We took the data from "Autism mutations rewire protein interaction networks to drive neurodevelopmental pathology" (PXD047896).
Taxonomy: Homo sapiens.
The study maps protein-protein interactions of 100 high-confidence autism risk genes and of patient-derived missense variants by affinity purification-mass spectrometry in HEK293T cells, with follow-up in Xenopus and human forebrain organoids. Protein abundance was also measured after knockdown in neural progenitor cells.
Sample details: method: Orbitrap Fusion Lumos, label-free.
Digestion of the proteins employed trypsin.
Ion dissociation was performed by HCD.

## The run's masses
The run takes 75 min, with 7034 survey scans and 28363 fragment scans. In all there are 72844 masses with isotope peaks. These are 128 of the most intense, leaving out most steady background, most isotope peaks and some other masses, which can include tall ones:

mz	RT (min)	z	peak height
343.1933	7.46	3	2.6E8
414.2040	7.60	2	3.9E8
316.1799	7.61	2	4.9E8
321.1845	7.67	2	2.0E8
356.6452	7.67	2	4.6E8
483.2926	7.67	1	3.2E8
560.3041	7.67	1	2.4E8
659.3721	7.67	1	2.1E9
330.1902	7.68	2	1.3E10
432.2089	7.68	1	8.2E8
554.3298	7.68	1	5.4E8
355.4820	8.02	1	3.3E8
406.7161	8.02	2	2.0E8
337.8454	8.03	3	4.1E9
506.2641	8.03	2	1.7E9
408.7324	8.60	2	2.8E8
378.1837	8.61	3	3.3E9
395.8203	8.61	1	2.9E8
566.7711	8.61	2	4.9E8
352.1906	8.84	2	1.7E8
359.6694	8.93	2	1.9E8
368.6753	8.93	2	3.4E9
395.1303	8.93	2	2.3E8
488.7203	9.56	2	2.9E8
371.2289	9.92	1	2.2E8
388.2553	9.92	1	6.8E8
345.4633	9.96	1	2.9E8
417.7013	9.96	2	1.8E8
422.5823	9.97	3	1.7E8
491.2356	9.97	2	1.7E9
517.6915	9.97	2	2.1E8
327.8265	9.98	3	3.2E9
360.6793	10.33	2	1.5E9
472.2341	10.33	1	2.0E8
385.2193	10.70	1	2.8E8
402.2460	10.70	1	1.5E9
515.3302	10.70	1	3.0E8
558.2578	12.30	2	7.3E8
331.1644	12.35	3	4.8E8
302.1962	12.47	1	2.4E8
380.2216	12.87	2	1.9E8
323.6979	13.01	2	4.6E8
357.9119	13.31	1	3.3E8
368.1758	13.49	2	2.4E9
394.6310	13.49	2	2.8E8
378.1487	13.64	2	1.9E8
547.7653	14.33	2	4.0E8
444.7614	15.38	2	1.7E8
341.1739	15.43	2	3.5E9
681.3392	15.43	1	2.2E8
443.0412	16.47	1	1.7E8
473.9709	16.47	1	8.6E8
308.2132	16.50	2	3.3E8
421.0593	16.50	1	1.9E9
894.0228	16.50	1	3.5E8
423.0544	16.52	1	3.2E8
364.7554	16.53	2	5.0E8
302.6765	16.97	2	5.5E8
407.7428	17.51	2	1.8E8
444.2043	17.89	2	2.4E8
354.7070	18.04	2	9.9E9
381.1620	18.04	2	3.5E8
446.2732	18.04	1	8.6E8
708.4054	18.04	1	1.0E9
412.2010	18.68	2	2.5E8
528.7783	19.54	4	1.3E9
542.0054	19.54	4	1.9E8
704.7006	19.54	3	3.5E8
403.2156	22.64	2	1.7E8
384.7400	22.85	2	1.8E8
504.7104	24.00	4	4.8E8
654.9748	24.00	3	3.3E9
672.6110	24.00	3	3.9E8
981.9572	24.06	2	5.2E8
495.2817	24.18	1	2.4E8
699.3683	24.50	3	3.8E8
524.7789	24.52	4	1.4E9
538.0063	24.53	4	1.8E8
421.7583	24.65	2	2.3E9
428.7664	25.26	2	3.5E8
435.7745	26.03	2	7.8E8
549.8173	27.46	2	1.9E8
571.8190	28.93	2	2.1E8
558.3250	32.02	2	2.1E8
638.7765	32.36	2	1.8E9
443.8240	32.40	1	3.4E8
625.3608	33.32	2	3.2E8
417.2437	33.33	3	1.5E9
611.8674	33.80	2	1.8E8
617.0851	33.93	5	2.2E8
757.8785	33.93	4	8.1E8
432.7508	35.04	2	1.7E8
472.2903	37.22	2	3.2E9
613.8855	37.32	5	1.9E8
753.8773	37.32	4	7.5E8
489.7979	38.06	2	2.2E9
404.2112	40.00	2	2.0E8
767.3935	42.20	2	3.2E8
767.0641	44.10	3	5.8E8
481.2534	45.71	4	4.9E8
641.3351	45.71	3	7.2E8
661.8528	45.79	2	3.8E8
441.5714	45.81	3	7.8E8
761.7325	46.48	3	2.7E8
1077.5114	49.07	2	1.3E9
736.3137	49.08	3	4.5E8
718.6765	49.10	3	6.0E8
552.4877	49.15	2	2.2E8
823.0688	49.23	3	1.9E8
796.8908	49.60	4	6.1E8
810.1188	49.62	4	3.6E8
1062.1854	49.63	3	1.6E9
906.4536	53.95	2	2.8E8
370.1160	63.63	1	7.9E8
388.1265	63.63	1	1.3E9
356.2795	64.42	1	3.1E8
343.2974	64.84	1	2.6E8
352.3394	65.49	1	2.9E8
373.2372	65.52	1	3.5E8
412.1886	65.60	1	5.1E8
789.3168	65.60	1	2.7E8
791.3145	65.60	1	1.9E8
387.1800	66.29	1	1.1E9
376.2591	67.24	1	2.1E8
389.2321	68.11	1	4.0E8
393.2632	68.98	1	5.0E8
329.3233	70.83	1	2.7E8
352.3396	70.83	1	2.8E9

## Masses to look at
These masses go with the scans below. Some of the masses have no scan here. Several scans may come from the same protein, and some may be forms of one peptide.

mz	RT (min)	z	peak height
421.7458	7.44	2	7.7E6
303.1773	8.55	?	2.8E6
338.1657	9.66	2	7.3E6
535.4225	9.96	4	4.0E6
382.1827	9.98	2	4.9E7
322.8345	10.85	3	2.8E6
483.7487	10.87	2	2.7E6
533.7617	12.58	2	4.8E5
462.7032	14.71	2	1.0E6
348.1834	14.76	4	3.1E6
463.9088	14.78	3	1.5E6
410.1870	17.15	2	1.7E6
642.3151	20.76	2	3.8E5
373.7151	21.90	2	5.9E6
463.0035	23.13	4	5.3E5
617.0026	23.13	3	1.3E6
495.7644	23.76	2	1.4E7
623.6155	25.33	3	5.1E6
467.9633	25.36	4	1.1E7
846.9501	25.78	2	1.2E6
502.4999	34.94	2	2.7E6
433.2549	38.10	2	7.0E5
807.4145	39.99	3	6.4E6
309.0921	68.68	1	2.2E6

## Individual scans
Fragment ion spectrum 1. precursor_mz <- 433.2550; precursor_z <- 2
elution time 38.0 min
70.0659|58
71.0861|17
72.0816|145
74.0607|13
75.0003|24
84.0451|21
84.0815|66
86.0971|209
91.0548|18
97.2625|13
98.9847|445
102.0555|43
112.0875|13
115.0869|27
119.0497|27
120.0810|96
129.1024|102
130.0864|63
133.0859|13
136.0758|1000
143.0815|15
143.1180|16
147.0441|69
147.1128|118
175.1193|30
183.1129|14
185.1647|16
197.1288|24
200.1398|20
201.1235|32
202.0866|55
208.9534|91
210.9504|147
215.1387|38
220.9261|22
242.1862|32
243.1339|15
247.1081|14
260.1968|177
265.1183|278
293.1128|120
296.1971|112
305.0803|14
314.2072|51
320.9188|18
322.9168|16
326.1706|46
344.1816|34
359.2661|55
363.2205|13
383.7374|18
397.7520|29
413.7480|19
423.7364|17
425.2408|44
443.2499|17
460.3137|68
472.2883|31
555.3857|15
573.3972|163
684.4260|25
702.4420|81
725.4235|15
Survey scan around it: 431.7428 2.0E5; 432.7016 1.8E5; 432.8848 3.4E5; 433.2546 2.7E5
Peak annotations: y1 +K at 147.11, y2 +L at 260.20, y4 +SL at 460.31, y5 +I at 573.40, y6 +E at 702.44, b2 +YE at 293.11, y1-H2O at 129.10, y1-NH3 at 130.09, y2-H2O at 242.19, y5-H2O at 555.39, y6-H2O at 684.43, a2 at 265.12, int(IS-H2O) at 183.11, int(IS) at 201.12, int(EI-CO) at 215.14, int(EI) at 243.13, int(ISL-H2O) at 296.20, int(ISL) at 314.21, int(EISL) at 443.25, E-H2O immonium at 84.05, K-NH3 immonium at 84.08, L/I immonium at 86.10, E immonium at 102.06, Y immonium at 136.08
Proposed peptide: YEISLLK
ID confidence: confident
Protein: Translin-associated factor X-interacting protein 1 (TSNAXIP1, Q2TAA8)

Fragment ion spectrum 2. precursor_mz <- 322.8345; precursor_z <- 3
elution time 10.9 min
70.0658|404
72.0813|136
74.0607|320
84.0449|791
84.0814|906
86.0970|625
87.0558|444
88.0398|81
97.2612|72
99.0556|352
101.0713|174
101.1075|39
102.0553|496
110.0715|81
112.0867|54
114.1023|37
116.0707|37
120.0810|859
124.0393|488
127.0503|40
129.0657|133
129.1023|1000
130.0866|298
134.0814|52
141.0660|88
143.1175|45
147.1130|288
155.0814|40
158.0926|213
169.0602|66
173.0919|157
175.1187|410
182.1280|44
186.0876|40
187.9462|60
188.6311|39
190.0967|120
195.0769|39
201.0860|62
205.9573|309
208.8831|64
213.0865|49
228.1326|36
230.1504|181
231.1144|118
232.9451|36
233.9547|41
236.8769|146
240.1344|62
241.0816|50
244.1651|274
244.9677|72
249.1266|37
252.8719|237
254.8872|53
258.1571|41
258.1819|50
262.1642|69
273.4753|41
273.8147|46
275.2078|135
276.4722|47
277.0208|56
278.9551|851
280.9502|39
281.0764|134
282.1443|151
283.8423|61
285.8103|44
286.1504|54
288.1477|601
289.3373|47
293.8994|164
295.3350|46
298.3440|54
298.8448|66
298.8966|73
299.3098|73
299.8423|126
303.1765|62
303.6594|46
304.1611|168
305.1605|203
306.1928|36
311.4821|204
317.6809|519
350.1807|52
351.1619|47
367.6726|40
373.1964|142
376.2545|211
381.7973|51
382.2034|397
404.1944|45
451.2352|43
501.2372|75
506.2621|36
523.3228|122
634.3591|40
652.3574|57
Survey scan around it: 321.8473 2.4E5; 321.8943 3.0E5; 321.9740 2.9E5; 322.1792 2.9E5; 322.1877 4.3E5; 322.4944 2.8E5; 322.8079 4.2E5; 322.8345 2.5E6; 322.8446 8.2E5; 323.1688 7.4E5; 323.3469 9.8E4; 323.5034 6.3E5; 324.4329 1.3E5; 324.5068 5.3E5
Peak annotations: y1 +K at 147.11, y1++ at 74.06, y2 +K at 275.21, y3 +T at 376.25, y3++ at 188.63, y4 +F at 523.32, y4++ at 262.16, y5 +E at 652.36, b2 +NA at 186.09, y1-H2O at 129.10, y1-NH3 at 130.09, y2-NH3 at 258.18, y5-H2O at 634.36, y5-H2O++ at 317.68, y6-H2O++ at 382.20, b2-NH3 at 169.06, a1 at 87.06, a2 at 158.09, int(EFTK) at 506.26, E-H2O immonium at 84.04, K-NH3 immonium at 84.08, K immonium at 101.11, E immonium at 102.06, F immonium at 120.08
Proposed peptide: NAEEFTKK
ID confidence: confident
Protein: Ubiquitin-conjugating enzyme E2 L3 (UBE2L3, P68036) (or a close relative)

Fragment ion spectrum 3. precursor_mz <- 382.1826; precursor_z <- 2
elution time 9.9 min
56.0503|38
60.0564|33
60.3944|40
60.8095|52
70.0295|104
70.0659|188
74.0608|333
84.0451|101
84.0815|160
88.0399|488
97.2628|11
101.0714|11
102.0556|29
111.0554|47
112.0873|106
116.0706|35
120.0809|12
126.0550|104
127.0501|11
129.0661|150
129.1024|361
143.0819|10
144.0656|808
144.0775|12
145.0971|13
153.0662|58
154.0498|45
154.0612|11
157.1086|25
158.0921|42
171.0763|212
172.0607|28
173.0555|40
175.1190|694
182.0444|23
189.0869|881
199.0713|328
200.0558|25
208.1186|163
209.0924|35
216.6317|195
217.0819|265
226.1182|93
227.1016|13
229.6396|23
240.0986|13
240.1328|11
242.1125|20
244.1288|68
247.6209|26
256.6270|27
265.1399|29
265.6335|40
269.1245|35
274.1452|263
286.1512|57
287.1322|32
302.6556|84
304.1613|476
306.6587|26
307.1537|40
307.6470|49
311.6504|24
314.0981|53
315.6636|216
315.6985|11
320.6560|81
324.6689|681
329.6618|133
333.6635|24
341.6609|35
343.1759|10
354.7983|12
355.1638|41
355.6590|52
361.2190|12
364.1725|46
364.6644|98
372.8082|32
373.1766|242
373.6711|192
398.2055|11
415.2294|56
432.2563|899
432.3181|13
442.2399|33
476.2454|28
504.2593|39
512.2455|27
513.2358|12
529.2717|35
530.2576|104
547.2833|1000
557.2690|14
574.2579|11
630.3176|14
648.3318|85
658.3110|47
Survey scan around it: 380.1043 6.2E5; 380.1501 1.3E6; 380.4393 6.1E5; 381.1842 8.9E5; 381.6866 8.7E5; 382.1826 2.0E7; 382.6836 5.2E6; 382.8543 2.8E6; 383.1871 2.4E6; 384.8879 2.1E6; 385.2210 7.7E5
Peak annotations: y1 +R at 175.12, y2 +E at 304.16, y4 +TA at 476.25, y5 +A at 547.28, y5++ at 274.15, y6 +T at 648.33, y6++ at 324.67, b2 +DT at 217.08, y1-H2O at 157.11, y1-NH3 at 158.09, y2-H2O at 286.15, y2-NH3 at 287.13, y5-H2O at 529.27, y5-NH3 at 530.26, y5-H2O++ at 265.14, y5-NH3++ at 265.63, y6-H2O at 630.32, y6-H2O++ at 315.66, b2-H2O at 199.07, a1 at 88.04, a2 at 189.09, precursor-H2O++ at 373.18, precursor-NH3++ at 373.67, int(ATA-H2O) at 226.12, int(ATA) at 244.13, T immonium at 74.06, E-H2O immonium at 84.05, E immonium at 102.06, R-NH3 immonium at 112.09
Proposed peptide: DTATAER
ID confidence: fairly confident
Protein: Intermembrane lipid transfer protein VPS13C (VPS13C, Q709C8)

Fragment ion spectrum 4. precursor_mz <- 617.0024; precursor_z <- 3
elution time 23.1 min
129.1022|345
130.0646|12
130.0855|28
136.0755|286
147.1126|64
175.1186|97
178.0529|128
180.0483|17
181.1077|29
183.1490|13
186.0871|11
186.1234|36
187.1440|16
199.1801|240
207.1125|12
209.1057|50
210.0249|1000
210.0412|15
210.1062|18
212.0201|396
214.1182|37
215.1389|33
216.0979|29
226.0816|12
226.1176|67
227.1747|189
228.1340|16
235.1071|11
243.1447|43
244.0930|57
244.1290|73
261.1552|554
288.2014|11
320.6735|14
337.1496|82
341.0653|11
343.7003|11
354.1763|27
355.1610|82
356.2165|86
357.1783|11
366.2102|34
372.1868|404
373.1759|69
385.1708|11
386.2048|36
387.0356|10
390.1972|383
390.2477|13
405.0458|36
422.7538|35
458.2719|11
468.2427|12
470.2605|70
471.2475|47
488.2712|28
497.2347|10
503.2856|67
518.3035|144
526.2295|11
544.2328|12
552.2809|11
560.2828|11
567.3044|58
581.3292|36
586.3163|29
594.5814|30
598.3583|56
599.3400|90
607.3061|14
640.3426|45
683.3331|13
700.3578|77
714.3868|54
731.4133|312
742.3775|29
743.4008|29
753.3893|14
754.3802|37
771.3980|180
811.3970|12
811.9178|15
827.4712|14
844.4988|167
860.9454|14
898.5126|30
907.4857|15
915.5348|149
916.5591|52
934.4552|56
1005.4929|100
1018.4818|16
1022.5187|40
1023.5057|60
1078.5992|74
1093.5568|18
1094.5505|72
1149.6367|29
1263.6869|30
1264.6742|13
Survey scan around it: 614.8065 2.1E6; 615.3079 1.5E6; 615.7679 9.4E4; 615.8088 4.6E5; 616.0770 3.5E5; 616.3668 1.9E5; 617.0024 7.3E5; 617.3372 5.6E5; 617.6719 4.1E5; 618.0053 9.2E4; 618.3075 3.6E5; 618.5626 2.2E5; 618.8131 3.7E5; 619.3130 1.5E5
Peak annotations: y1 +R at 175.12, y4 +SQK at 518.30, y6 +NV at 731.41, y6++ at 366.21, y7 +I at 844.50, y7++ at 422.75, y8 +A at 915.53, y8++ at 458.27, y9 +Y at 1078.60, y10 +A at 1149.64, y11 +N at 1263.69, y16++ at 860.95, b5++ at 244.13, b6 +V at 586.32, b7 +N at 700.36, b8 +A at 771.40, b8++ at 386.20, b9 +Y at 934.46, b10 +A at 1005.49, y6-NH3 at 714.39, y7-NH3 at 827.47, y8-NH3 at 898.51, b7-NH3 at 683.33, b8-H2O at 753.39, a8 at 743.40, int(SVNA) at 372.19, Y immonium at 136.08
Proposed peptide: KVDGSVNAYAINVSQKR
ID confidence: confident
Protein: U4/U6.U5 small nuclear ribonucleoprotein 27 kDa protein (SNRNP27, Q8WVK2)

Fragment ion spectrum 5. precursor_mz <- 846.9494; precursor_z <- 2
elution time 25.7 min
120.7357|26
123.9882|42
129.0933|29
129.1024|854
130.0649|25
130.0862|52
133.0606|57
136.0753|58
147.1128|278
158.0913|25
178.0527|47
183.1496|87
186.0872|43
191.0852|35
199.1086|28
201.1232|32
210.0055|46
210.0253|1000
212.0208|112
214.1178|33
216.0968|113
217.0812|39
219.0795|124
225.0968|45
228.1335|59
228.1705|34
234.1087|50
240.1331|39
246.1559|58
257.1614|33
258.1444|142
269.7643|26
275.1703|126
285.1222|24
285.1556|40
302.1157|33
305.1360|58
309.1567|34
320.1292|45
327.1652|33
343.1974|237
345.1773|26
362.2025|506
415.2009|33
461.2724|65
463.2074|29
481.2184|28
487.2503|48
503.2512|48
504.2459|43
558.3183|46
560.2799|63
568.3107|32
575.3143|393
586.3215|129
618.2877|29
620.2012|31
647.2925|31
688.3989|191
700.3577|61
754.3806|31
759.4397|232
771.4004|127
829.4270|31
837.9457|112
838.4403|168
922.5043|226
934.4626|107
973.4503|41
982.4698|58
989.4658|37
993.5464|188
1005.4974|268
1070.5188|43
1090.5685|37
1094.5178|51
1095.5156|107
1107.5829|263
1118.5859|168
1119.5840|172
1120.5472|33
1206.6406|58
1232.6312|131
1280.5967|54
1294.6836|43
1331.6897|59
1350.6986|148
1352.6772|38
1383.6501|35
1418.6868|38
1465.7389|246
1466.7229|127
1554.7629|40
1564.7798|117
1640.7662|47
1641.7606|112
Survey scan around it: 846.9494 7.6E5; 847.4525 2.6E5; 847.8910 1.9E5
Compared with scan 4, the neutral mass is about 156.10 Da lighter. The peaks in common include scan 4's b6, b7, b8, b9 and b10. Shifted by that mass: scan 4's y4 to 362.20 (y3 here), y6 to 575.31 (y5 here), y7 to 688.40 (y6 here), y8 to 759.44 (y7 here), y9 to 922.50 (y8 here).
Peak annotations: y1 +K at 147.11, y2 +Q at 275.17, y3 +S at 362.20, y4 +V at 461.27, y5 +N at 575.31, y6 +I at 688.40, y7 +A at 759.44, y8 +Y at 922.50, y9 +A at 993.55, y10 +N at 1107.58, y11 +V at 1206.64, y13 +GS at 1350.70, y14 +D at 1465.74, y15 +V at 1564.78, b2 +KV at 228.17, b3 +D at 343.20, b5 +GS at 487.25, b6 +V at 586.32, b7 +N at 700.36, b8 +A at 771.40, b9 +Y at 934.46, b10 +A at 1005.50, b10++ at 503.25, b11 +I at 1118.59, b12 +N at 1232.63, b13 +V at 1331.69, y1-H2O at 129.10, y1-NH3 at 130.09, y2-H2O at 257.16, y2-NH3 at 258.14, y3-NH3 at 345.18, y10-NH3 at 1090.57, b6-H2O at 568.31, b8-NH3 at 754.38, precursor-H2O++ at 837.95, precursor-NH3++ at 838.44, int(NA-CO) at 158.09, int(NA) at 186.09, int(VN) at 214.12, int(SQ) at 216.10, int(IN) at 228.13, int(VNA) at 285.16, Y immonium at 136.08, b11 isotope at 1119.58
Proposed peptide: KVDGSVNAYAINVSQK
ID confidence: confident
Protein: U4/U6.U5 small nuclear ribonucleoprotein 27 kDa protein (SNRNP27, Q8WVK2)

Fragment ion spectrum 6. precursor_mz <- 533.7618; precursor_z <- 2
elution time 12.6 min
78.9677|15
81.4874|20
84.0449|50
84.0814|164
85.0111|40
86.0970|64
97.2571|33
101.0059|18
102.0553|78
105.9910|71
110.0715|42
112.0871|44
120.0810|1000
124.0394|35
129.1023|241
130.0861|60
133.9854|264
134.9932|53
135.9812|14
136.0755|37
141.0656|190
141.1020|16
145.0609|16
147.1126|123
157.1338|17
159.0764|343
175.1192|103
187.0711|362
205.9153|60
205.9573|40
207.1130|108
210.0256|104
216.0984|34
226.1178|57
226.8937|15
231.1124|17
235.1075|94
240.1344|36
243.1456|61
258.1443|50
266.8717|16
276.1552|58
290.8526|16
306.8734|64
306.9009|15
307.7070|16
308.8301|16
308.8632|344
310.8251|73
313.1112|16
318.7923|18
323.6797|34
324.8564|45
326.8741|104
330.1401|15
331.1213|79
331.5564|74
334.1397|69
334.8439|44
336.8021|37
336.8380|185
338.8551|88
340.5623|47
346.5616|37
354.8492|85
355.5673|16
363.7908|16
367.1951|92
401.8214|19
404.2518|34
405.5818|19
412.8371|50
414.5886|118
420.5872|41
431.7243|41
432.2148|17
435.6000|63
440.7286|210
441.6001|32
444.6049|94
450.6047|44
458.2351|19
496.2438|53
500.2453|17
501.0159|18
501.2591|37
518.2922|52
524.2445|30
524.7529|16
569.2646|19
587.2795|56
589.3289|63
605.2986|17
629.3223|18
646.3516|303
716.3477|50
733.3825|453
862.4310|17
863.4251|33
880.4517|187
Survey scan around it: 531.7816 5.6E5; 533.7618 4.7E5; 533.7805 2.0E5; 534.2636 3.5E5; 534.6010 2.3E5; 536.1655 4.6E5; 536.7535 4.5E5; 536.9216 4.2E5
Peak annotations: y1 +K at 147.11, y2 +E at 276.16, y3 +K at 404.25, y4 +N at 518.29, y5 +A at 589.33, y6 +G at 646.35, y6++ at 323.68, y7 +S at 733.38, y7++ at 367.20, y8 +F at 880.45, y8++ at 440.73, b2 +GE at 187.07, b3 +F at 334.14, y1-H2O at 129.10, y1-NH3 at 130.09, y2-H2O at 258.14, y6-NH3 at 629.32, y8-NH3 at 863.43, y8-H2O++ at 431.72, y8-NH3++ at 432.21, y9-H2O++ at 496.24, a2 at 159.08, precursor-H2O++ at 524.75, int(SG) at 145.06, int(FS-CO) at 207.11, int(SGA) at 216.10, int(FS) at 235.11, int(NK) at 243.15, int(SGAN) at 330.14, E-H2O immonium at 84.04, K-NH3 immonium at 84.08, E immonium at 102.06, F immonium at 120.08
Proposed peptide: GEFSGANKEK
ID confidence: confident
Protein: Thioredoxin (TXN, P10599)

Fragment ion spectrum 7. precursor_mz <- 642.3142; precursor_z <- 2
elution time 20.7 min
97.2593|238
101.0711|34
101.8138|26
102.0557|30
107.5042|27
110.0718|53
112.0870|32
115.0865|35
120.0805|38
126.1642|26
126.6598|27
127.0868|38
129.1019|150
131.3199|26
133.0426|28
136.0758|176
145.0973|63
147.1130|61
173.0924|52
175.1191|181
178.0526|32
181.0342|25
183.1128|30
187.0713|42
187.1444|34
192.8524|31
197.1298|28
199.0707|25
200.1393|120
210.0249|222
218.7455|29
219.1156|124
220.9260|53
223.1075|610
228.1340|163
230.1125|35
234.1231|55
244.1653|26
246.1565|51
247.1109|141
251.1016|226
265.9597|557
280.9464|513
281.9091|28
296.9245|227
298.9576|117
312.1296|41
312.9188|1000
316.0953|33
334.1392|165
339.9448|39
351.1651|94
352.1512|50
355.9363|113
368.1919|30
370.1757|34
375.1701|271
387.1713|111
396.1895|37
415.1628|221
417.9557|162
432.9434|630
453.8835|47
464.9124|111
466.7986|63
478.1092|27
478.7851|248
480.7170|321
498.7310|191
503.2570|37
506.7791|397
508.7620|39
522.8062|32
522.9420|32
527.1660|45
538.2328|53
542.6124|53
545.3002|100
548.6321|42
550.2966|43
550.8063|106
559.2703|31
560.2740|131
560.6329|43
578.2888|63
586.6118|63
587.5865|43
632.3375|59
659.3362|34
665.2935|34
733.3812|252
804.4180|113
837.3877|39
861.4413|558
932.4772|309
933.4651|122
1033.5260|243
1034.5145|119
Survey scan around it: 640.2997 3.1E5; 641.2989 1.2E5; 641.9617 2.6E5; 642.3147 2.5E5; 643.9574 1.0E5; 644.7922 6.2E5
Peak annotations: y1 +R at 175.12, y4 +LQE at 545.30, y5 +S at 632.34, y6 +T at 733.38, y7 +A at 804.42, y8 +G at 861.44, y9 +A at 932.48, y10 +T at 1033.53, b2 +SY at 251.10, b3 +T at 352.15, b3-H2O at 334.14, a2 at 223.11, int(TAG) at 230.11, Q immonium at 101.07, E immonium at 102.06, R-NH3 immonium at 112.09, Y immonium at 136.08
Proposed peptide: SYTAGATSLQER
ID confidence: confident
Protein: Major facilitator superfamily domain-containing protein 8 (MFSD8, Q8NHS3)

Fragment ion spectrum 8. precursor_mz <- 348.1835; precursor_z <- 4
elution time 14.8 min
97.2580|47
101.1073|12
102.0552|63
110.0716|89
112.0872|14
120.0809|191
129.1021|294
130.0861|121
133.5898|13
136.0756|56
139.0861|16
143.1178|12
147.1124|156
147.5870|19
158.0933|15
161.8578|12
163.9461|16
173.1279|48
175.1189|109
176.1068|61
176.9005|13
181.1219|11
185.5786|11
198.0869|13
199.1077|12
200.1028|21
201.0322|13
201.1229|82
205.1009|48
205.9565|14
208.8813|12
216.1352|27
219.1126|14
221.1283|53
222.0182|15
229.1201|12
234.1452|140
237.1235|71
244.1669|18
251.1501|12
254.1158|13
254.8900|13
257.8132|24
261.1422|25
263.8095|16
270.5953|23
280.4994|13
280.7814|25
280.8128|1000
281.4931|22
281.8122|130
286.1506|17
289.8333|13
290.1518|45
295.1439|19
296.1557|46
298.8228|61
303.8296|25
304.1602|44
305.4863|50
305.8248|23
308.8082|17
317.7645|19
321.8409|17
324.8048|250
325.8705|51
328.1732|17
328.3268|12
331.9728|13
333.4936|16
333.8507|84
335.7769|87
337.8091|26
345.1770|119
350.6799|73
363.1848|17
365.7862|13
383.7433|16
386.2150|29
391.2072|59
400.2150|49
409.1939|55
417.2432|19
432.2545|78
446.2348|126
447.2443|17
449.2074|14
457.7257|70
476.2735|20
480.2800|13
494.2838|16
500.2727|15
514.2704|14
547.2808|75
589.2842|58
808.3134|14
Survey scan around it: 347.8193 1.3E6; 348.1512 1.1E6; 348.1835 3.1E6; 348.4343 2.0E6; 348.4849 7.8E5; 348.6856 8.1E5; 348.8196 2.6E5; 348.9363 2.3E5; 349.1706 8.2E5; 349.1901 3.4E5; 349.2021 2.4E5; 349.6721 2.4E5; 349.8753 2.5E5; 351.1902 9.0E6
Peak annotations: y1 +K at 147.11, y2 +S at 234.15, y3 +E at 363.18, y4 +L at 476.27, y5++ +D at 296.16, b2++ +HR at 147.59, b3 +D at 409.19, b3++ at 205.10, b5++ +YK at 350.68, b6++ +V at 400.22, b7++ +D at 457.73, b7+++ at 305.49, b8++ +L at 514.27, y1-H2O at 129.10, y1-NH3 at 130.09, y2-H2O at 216.14, y3-H2O at 345.18, b6-H2O++ at 391.21, b7-NH3++ at 449.21, K immonium at 101.11, E immonium at 102.06, H immonium at 110.07, R-NH3 immonium at 112.09, Y immonium at 136.08
Proposed peptide: HRDYKVDLESK
ID confidence: confident
Protein: Zinc finger matrin-type protein 2 (ZMAT2, Q96NC0)

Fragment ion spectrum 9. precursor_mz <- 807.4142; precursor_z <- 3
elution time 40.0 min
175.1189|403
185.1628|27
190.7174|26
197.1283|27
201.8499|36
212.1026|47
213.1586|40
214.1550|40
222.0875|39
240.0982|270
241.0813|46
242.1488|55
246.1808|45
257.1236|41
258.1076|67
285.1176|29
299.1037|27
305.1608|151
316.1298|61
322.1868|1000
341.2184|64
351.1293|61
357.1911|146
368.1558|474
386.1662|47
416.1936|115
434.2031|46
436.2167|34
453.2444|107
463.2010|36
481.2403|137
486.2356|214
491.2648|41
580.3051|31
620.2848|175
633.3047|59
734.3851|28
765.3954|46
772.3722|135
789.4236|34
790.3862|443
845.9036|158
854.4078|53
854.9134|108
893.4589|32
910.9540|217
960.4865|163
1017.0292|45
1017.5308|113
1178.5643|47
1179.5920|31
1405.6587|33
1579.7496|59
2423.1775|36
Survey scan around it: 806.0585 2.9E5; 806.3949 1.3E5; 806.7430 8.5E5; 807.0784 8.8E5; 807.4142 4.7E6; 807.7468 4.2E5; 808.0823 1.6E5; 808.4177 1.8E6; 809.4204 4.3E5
Peak annotations: nothing assigned
Proposed peptide: not identified

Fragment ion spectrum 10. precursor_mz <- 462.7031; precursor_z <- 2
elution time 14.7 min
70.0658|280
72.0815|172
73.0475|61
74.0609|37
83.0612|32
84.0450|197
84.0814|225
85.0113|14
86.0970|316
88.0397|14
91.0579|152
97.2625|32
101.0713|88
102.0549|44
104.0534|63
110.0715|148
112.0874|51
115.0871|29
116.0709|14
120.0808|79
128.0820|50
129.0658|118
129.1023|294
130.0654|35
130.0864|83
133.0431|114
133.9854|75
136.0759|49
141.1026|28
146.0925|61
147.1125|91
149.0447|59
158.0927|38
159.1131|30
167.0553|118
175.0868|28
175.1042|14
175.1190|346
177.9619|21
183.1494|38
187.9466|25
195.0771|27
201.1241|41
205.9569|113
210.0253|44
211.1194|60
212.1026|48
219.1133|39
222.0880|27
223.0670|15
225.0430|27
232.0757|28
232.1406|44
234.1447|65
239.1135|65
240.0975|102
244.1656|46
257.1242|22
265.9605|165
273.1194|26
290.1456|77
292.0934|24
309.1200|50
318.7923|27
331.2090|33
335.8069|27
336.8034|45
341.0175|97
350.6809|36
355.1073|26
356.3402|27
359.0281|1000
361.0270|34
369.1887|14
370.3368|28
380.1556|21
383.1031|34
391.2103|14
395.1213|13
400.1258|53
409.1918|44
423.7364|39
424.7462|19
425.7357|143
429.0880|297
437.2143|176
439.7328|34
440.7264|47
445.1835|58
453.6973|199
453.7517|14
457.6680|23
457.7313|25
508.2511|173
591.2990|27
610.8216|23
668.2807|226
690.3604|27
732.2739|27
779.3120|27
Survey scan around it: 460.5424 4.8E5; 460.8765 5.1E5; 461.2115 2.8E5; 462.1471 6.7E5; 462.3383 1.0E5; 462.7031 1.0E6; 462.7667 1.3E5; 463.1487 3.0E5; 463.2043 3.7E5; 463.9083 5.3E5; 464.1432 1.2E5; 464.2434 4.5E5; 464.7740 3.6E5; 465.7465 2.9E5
Peak annotations: y1 +R at 175.12, y2 +D at 290.15, y3 +F at 437.21, y4 +A at 508.25, y5 +C(+57.02) at 668.28, b2 +QQ at 257.12, y1-NH3 at 158.09, y2-NH3 at 273.12, y6-NH3 at 779.31, b2-H2O at 239.11, b2-NH3 at 240.10, b3-NH3 at 400.13, b6-H2O at 732.27, a1 at 101.07, precursor-H2O++ at 453.70, Q-NH3 immonium at 84.05, D immonium at 88.04, R-NH3 immonium at 112.09, F immonium at 120.08, C(cam) immonium at 133.04
Proposed peptide: QQC(+57.02)AFDR
ID confidence: confident
Protein: Protein FAM76B (FAM76B, Q5HYJ3) (or a close relative)

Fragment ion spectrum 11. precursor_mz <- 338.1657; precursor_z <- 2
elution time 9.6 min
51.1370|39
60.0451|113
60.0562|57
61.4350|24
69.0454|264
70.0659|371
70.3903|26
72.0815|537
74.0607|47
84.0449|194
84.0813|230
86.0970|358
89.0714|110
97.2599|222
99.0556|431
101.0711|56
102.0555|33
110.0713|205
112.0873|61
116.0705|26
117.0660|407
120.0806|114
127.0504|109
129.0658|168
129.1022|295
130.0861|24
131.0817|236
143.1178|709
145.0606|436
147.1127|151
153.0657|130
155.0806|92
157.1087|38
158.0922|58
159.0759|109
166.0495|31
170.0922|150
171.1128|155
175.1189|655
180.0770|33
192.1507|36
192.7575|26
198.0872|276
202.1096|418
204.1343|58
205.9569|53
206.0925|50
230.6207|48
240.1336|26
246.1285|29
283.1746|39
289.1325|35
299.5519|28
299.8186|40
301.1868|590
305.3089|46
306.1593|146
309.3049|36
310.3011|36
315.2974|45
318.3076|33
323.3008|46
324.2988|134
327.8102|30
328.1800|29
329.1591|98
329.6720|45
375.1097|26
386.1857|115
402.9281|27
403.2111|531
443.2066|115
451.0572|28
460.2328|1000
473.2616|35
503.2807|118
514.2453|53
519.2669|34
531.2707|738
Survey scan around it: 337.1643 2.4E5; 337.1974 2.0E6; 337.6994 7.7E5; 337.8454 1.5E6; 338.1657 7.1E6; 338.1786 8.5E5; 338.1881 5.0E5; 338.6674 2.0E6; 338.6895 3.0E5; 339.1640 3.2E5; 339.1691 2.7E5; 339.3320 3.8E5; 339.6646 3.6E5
Peak annotations: y1 +R at 175.12, y2 +M at 306.16, y3 +P at 403.21, y4 +G at 460.23, y4++ at 230.62, y5 +A at 531.27, b2 +GS at 145.06, y1-H2O at 157.11, y1-NH3 at 158.09, y2-NH3 at 289.13, y3-NH3 at 386.19, y4-NH3 at 443.21, y5-NH3 at 514.25, b2-H2O at 127.05, b3-H2O at 198.09, a2 at 117.07, precursor-H2O++ at 329.16, int(AG-CO) at 101.07, int(AG) at 129.07, int(SA-CO) at 131.08, int(GP) at 155.08, int(SA) at 159.08, S immonium at 60.05, P immonium at 70.07, R-NH3 immonium at 112.09
Proposed peptide: GSAGPMR
ID confidence: fairly confident
Protein: RNA-binding protein 39 (RBM39, Q14498)

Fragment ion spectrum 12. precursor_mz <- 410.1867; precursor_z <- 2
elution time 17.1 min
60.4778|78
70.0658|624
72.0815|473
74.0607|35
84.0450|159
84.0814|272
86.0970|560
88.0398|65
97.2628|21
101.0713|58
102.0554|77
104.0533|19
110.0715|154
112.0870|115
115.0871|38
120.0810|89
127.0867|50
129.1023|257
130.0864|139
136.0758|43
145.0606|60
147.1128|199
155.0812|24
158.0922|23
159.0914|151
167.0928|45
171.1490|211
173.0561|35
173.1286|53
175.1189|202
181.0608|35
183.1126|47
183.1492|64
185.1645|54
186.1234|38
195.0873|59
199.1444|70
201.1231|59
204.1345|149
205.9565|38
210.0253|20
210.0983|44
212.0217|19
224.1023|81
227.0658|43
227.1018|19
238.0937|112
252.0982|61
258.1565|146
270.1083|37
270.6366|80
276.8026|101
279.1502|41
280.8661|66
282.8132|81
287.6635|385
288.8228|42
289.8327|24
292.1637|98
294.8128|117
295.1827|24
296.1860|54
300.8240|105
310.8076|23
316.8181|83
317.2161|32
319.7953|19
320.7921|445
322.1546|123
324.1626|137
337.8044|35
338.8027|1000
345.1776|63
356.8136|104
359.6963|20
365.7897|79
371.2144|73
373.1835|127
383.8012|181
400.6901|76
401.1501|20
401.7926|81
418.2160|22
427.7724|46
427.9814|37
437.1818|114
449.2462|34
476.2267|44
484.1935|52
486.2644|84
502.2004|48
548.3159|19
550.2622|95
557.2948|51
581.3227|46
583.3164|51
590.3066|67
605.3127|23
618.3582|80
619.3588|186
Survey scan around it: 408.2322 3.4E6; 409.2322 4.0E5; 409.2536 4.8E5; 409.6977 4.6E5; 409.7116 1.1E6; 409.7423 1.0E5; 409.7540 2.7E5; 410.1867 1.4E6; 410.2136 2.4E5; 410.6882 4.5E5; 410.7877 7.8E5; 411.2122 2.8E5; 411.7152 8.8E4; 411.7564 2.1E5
Peak annotations: y1 +R at 175.12, y2 +M(+15.99) at 322.15, y3 +D at 437.18, y4 +L at 550.26, y5++ +P at 324.16, b2 +DG at 173.06, b3 +P at 270.11, y1-NH3 at 158.09, y2-CH4SO at 258.16, y3-CH4SO at 373.18, y4-CH4SO at 486.26, y5-CH4SO at 583.32, y5-CH4SO++ at 292.16, b3-H2O at 252.10, a1 at 88.04, a2 at 145.06, P immonium at 70.07, L/I immonium at 86.10, M immonium at 104.05, R-NH3 immonium at 112.09
Proposed peptide: DGPLDM(+15.99)R
ID confidence: confident

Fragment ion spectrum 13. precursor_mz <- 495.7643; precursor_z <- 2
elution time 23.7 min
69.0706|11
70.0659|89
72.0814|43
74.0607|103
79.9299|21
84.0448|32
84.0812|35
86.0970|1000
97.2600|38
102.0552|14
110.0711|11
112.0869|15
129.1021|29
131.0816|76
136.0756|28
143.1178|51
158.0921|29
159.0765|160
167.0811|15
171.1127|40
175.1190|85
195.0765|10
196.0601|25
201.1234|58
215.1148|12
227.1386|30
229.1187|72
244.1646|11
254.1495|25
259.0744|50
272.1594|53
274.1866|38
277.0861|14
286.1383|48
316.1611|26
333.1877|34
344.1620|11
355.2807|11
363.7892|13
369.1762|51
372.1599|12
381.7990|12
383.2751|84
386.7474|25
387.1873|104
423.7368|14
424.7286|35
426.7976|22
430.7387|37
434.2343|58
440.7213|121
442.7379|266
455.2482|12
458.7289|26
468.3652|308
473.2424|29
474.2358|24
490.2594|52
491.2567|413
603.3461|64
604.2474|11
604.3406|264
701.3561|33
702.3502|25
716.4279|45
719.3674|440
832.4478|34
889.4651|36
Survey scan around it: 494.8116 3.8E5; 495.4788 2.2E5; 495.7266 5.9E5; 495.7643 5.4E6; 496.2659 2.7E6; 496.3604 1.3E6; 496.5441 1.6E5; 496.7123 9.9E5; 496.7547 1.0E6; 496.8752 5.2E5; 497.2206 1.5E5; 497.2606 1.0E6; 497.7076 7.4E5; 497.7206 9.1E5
Peak annotations: y1 +R at 175.12, y3 +TG at 333.19, y4 +T at 434.23, y5 +G at 491.26, y6 +L at 604.34, y7 +D at 719.37, y8 +I at 832.45, y9 +G at 889.47, b2 +TG at 159.08, b3 +I at 272.16, b4 +D at 387.19, y1-NH3 at 158.09, y2-NH3 at 215.11, y3-NH3 at 316.16, y5-H2O at 473.24, y7-H2O at 701.36, b3-H2O at 254.15, b4-H2O at 369.18, a1 at 74.06, a2 at 131.08, a3 at 244.16, int(GI-CO) at 143.12, int(GI) at 171.11, int(ID-CO) at 201.12, int(ID) at 229.12, int(GID) at 286.14, L/I immonium at 86.10, R-NH3 immonium at 112.09
Proposed peptide: TGIDLGTTGR
ID confidence: confident
Protein: RNA-binding protein 39 (RBM39, Q14498)

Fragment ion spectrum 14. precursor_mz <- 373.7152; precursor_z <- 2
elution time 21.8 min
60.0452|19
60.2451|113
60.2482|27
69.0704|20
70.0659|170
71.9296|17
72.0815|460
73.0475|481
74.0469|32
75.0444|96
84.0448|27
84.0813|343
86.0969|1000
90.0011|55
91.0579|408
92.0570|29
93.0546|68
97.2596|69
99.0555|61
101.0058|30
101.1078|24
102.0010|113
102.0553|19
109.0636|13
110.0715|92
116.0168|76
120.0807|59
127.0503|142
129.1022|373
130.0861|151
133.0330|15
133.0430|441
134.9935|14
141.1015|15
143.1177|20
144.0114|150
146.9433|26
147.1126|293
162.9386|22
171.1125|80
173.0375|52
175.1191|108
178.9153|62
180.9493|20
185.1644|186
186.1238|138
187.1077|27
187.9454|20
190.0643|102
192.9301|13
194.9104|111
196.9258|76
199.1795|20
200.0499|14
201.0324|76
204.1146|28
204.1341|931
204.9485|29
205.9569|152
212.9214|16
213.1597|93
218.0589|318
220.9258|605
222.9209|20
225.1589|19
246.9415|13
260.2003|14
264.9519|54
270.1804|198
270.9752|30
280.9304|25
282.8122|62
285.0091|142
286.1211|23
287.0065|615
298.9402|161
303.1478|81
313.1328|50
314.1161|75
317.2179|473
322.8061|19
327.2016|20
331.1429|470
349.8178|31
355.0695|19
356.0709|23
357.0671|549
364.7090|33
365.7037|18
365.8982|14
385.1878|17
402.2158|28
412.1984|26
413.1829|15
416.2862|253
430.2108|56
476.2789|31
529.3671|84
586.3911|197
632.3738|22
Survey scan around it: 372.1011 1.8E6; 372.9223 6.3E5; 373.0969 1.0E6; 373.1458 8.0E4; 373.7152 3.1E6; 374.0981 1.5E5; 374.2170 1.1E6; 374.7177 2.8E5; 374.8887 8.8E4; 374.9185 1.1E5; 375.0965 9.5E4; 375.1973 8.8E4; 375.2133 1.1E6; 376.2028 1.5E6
Peak annotations: y1 +K at 147.11, y2 +G at 204.13, y3 +I at 317.22, y4 +V at 416.29, y5 +L at 529.37, y6 +G at 586.39, b2 +C(+57.02)G at 218.06, b3 +L at 331.14, b4 +V at 430.21, y1-H2O at 129.10, y1-NH3 at 130.09, y2-H2O at 186.12, y2-NH3 at 187.11, b2-H2O at 200.05, b3-H2O at 313.13, b4-H2O at 412.20, a1 at 133.04, a2 at 190.06, a3 at 303.15, a4 at 402.22, precursor-H2O++ at 364.71, int(GL-CO) at 143.12, int(GL) at 171.11, int(LV-CO) at 185.16, int(LV) at 213.16, int(GLV) at 270.18, V immonium at 72.08, K-NH3 immonium at 84.08, L/I immonium at 86.10, K immonium at 101.11
Proposed peptide: C(+57.02)GLVIGK
ID confidence: confident
Protein: Far upstream element-binding protein 3 (FUBP3, Q96I24)

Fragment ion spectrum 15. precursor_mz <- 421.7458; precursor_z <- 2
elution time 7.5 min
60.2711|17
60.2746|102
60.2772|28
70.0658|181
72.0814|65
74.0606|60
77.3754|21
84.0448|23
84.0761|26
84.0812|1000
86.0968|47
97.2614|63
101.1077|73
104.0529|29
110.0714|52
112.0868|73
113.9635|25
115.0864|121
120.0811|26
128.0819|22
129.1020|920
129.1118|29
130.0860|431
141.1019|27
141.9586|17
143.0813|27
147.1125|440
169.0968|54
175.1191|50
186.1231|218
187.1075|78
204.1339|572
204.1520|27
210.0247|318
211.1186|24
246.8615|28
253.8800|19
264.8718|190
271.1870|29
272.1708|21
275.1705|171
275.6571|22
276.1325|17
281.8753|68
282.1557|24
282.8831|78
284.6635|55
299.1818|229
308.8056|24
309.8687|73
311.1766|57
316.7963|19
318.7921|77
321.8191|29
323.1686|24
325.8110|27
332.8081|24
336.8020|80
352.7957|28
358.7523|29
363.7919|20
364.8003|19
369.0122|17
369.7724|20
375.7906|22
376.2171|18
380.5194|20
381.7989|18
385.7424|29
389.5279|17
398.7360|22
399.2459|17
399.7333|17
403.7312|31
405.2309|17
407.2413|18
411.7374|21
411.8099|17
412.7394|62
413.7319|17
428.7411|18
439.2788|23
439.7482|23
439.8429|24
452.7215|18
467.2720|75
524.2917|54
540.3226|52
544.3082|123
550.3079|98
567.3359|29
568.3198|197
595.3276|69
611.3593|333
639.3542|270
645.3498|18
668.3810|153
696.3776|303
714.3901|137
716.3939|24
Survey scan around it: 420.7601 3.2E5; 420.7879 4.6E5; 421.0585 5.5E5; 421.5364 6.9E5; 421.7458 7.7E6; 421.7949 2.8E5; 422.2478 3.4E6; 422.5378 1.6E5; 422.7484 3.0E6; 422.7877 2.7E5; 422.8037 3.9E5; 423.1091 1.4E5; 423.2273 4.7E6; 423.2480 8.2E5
Peak annotations: y1 +K at 147.11, y2 +G at 204.13, y3 +A at 275.17, y4 +T at 376.22, y6 +PA at 544.31, b2 +AA at 143.08, b3 +R at 299.18, b5 +PA at 467.27, b6 +T at 568.32, b6++ at 284.66, b7 +A at 639.35, b8 +G at 696.38, y1-H2O at 129.10, y1-NH3 at 130.09, y2-H2O at 186.12, y2-NH3 at 187.11, b3-NH3 at 282.16, b6-H2O at 550.31, b6-H2O++ at 275.66, b7-H2O++ at 311.18, a2 at 115.09, a3 at 271.19, a5 at 439.28, a6 at 540.32, a7 at 611.36, a8 at 668.38, precursor-H2O++ at 412.74, P immonium at 70.07, T immonium at 74.06, K-NH3 immonium at 84.08, K immonium at 101.11, R-NH3 immonium at 112.09, R immonium at 129.11
Proposed peptide: AARPATAGK
ID confidence: confident
Protein: Protein RCC2 (RCC2, Q9P258)

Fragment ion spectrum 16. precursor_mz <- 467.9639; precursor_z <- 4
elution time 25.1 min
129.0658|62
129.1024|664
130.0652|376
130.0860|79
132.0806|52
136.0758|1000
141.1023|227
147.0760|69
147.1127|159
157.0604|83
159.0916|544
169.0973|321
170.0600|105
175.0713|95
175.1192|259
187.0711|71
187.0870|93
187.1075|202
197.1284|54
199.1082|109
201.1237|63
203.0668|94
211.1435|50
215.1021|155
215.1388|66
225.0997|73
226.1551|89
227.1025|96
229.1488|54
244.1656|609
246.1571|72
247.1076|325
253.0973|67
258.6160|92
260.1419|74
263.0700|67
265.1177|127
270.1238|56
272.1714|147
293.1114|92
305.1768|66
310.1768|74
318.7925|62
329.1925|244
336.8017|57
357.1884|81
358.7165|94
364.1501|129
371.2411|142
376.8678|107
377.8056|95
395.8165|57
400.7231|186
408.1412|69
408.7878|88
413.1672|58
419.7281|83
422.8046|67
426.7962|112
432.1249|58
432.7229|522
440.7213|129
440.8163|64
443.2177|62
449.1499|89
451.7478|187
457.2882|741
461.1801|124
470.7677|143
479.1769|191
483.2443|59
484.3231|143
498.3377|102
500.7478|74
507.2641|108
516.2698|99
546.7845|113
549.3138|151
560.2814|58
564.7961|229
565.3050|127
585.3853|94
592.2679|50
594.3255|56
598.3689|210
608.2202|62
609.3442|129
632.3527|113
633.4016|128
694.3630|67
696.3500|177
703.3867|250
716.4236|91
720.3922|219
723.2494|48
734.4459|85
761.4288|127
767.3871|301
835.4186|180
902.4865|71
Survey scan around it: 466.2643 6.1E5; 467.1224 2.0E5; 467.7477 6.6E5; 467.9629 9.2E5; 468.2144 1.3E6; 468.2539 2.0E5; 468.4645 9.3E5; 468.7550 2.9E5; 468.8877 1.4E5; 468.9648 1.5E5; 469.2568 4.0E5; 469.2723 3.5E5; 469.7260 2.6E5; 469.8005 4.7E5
Peak annotations: y1 +K at 147.11, y4 +PGR at 457.29, y4++ at 229.15, y5 +K at 585.39, y6 +M at 716.42, y6++ at 358.72, y8 +GE at 902.49, y8++ at 451.75, y9++ +E at 516.27, y10++ +P at 564.80, y10+++ at 376.87, b2 +EY at 293.11, y1-H2O at 129.10, y1-NH3 at 130.09, y9-H2O++ at 507.26, b3-H2O at 461.18, b4-H2O at 608.22, b5-H2O at 723.25, a2 at 265.12, int(PEGE) at 413.17, int(WM(+15.99)D) at 449.15, Y immonium at 136.08, W immonium at 159.09
Proposed peptide: EYWM(+15.99)DPEGEMKPGRK
ID confidence: confident
Protein: Activated RNA polymerase II transcriptional coactivator p15 (SUB1, P53999)

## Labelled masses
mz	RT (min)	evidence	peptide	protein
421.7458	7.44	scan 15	AARPATAGK	RCC2
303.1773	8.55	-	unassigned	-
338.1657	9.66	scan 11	GSAGPMR	RBM39
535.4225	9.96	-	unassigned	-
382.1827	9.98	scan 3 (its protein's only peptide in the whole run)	DTATAER	VPS13C (rests on one peptide)
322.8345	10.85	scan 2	NAEEFTKK	UBE2L3 (or a close relative)
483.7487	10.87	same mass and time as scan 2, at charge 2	NAEEFTKK	UBE2L3 (or a close relative)
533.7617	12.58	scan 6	GEFSGANKEK	TXN
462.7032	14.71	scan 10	QQC(+57.02)AFDR	FAM76B (or a close relative)
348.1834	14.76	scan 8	HRDYKVDLESK	ZMAT2
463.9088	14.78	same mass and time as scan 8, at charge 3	HRDYKVDLESK	ZMAT2
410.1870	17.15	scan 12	DGPLDM(+15.99)R	-
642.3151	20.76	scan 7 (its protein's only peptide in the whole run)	SYTAGATSLQER	MFSD8 (rests on one peptide)
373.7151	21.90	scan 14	C(+57.02)GLVIGK	FUBP3
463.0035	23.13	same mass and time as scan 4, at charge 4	KVDGSVNAYAINVSQKR	SNRNP27
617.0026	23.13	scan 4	KVDGSVNAYAINVSQKR	SNRNP27
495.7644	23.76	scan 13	TGIDLGTTGR	RBM39
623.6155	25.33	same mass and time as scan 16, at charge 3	EYWM(+15.99)DPEGEMKPGRK	SUB1
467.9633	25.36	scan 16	EYWM(+15.99)DPEGEMKPGRK	SUB1
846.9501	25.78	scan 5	KVDGSVNAYAINVSQK	SNRNP27
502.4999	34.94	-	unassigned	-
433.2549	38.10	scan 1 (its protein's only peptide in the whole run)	YEISLLK	TSNAXIP1 (rests on one peptide)
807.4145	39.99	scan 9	unassigned	-
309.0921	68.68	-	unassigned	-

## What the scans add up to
- Scans 4 and 5: 2 peptides of U4/U6.U5 small nuclear ribonucleoprotein 27 kDa protein (SNRNP27, Q8WVK2). These scans cover residues 119-135 of its 155 residues.
- Scans 11 and 13: 2 peptides of RNA-binding protein 39 (RBM39, Q14498). These scans cover residues 245-251 and 347-356 of its 530 residues.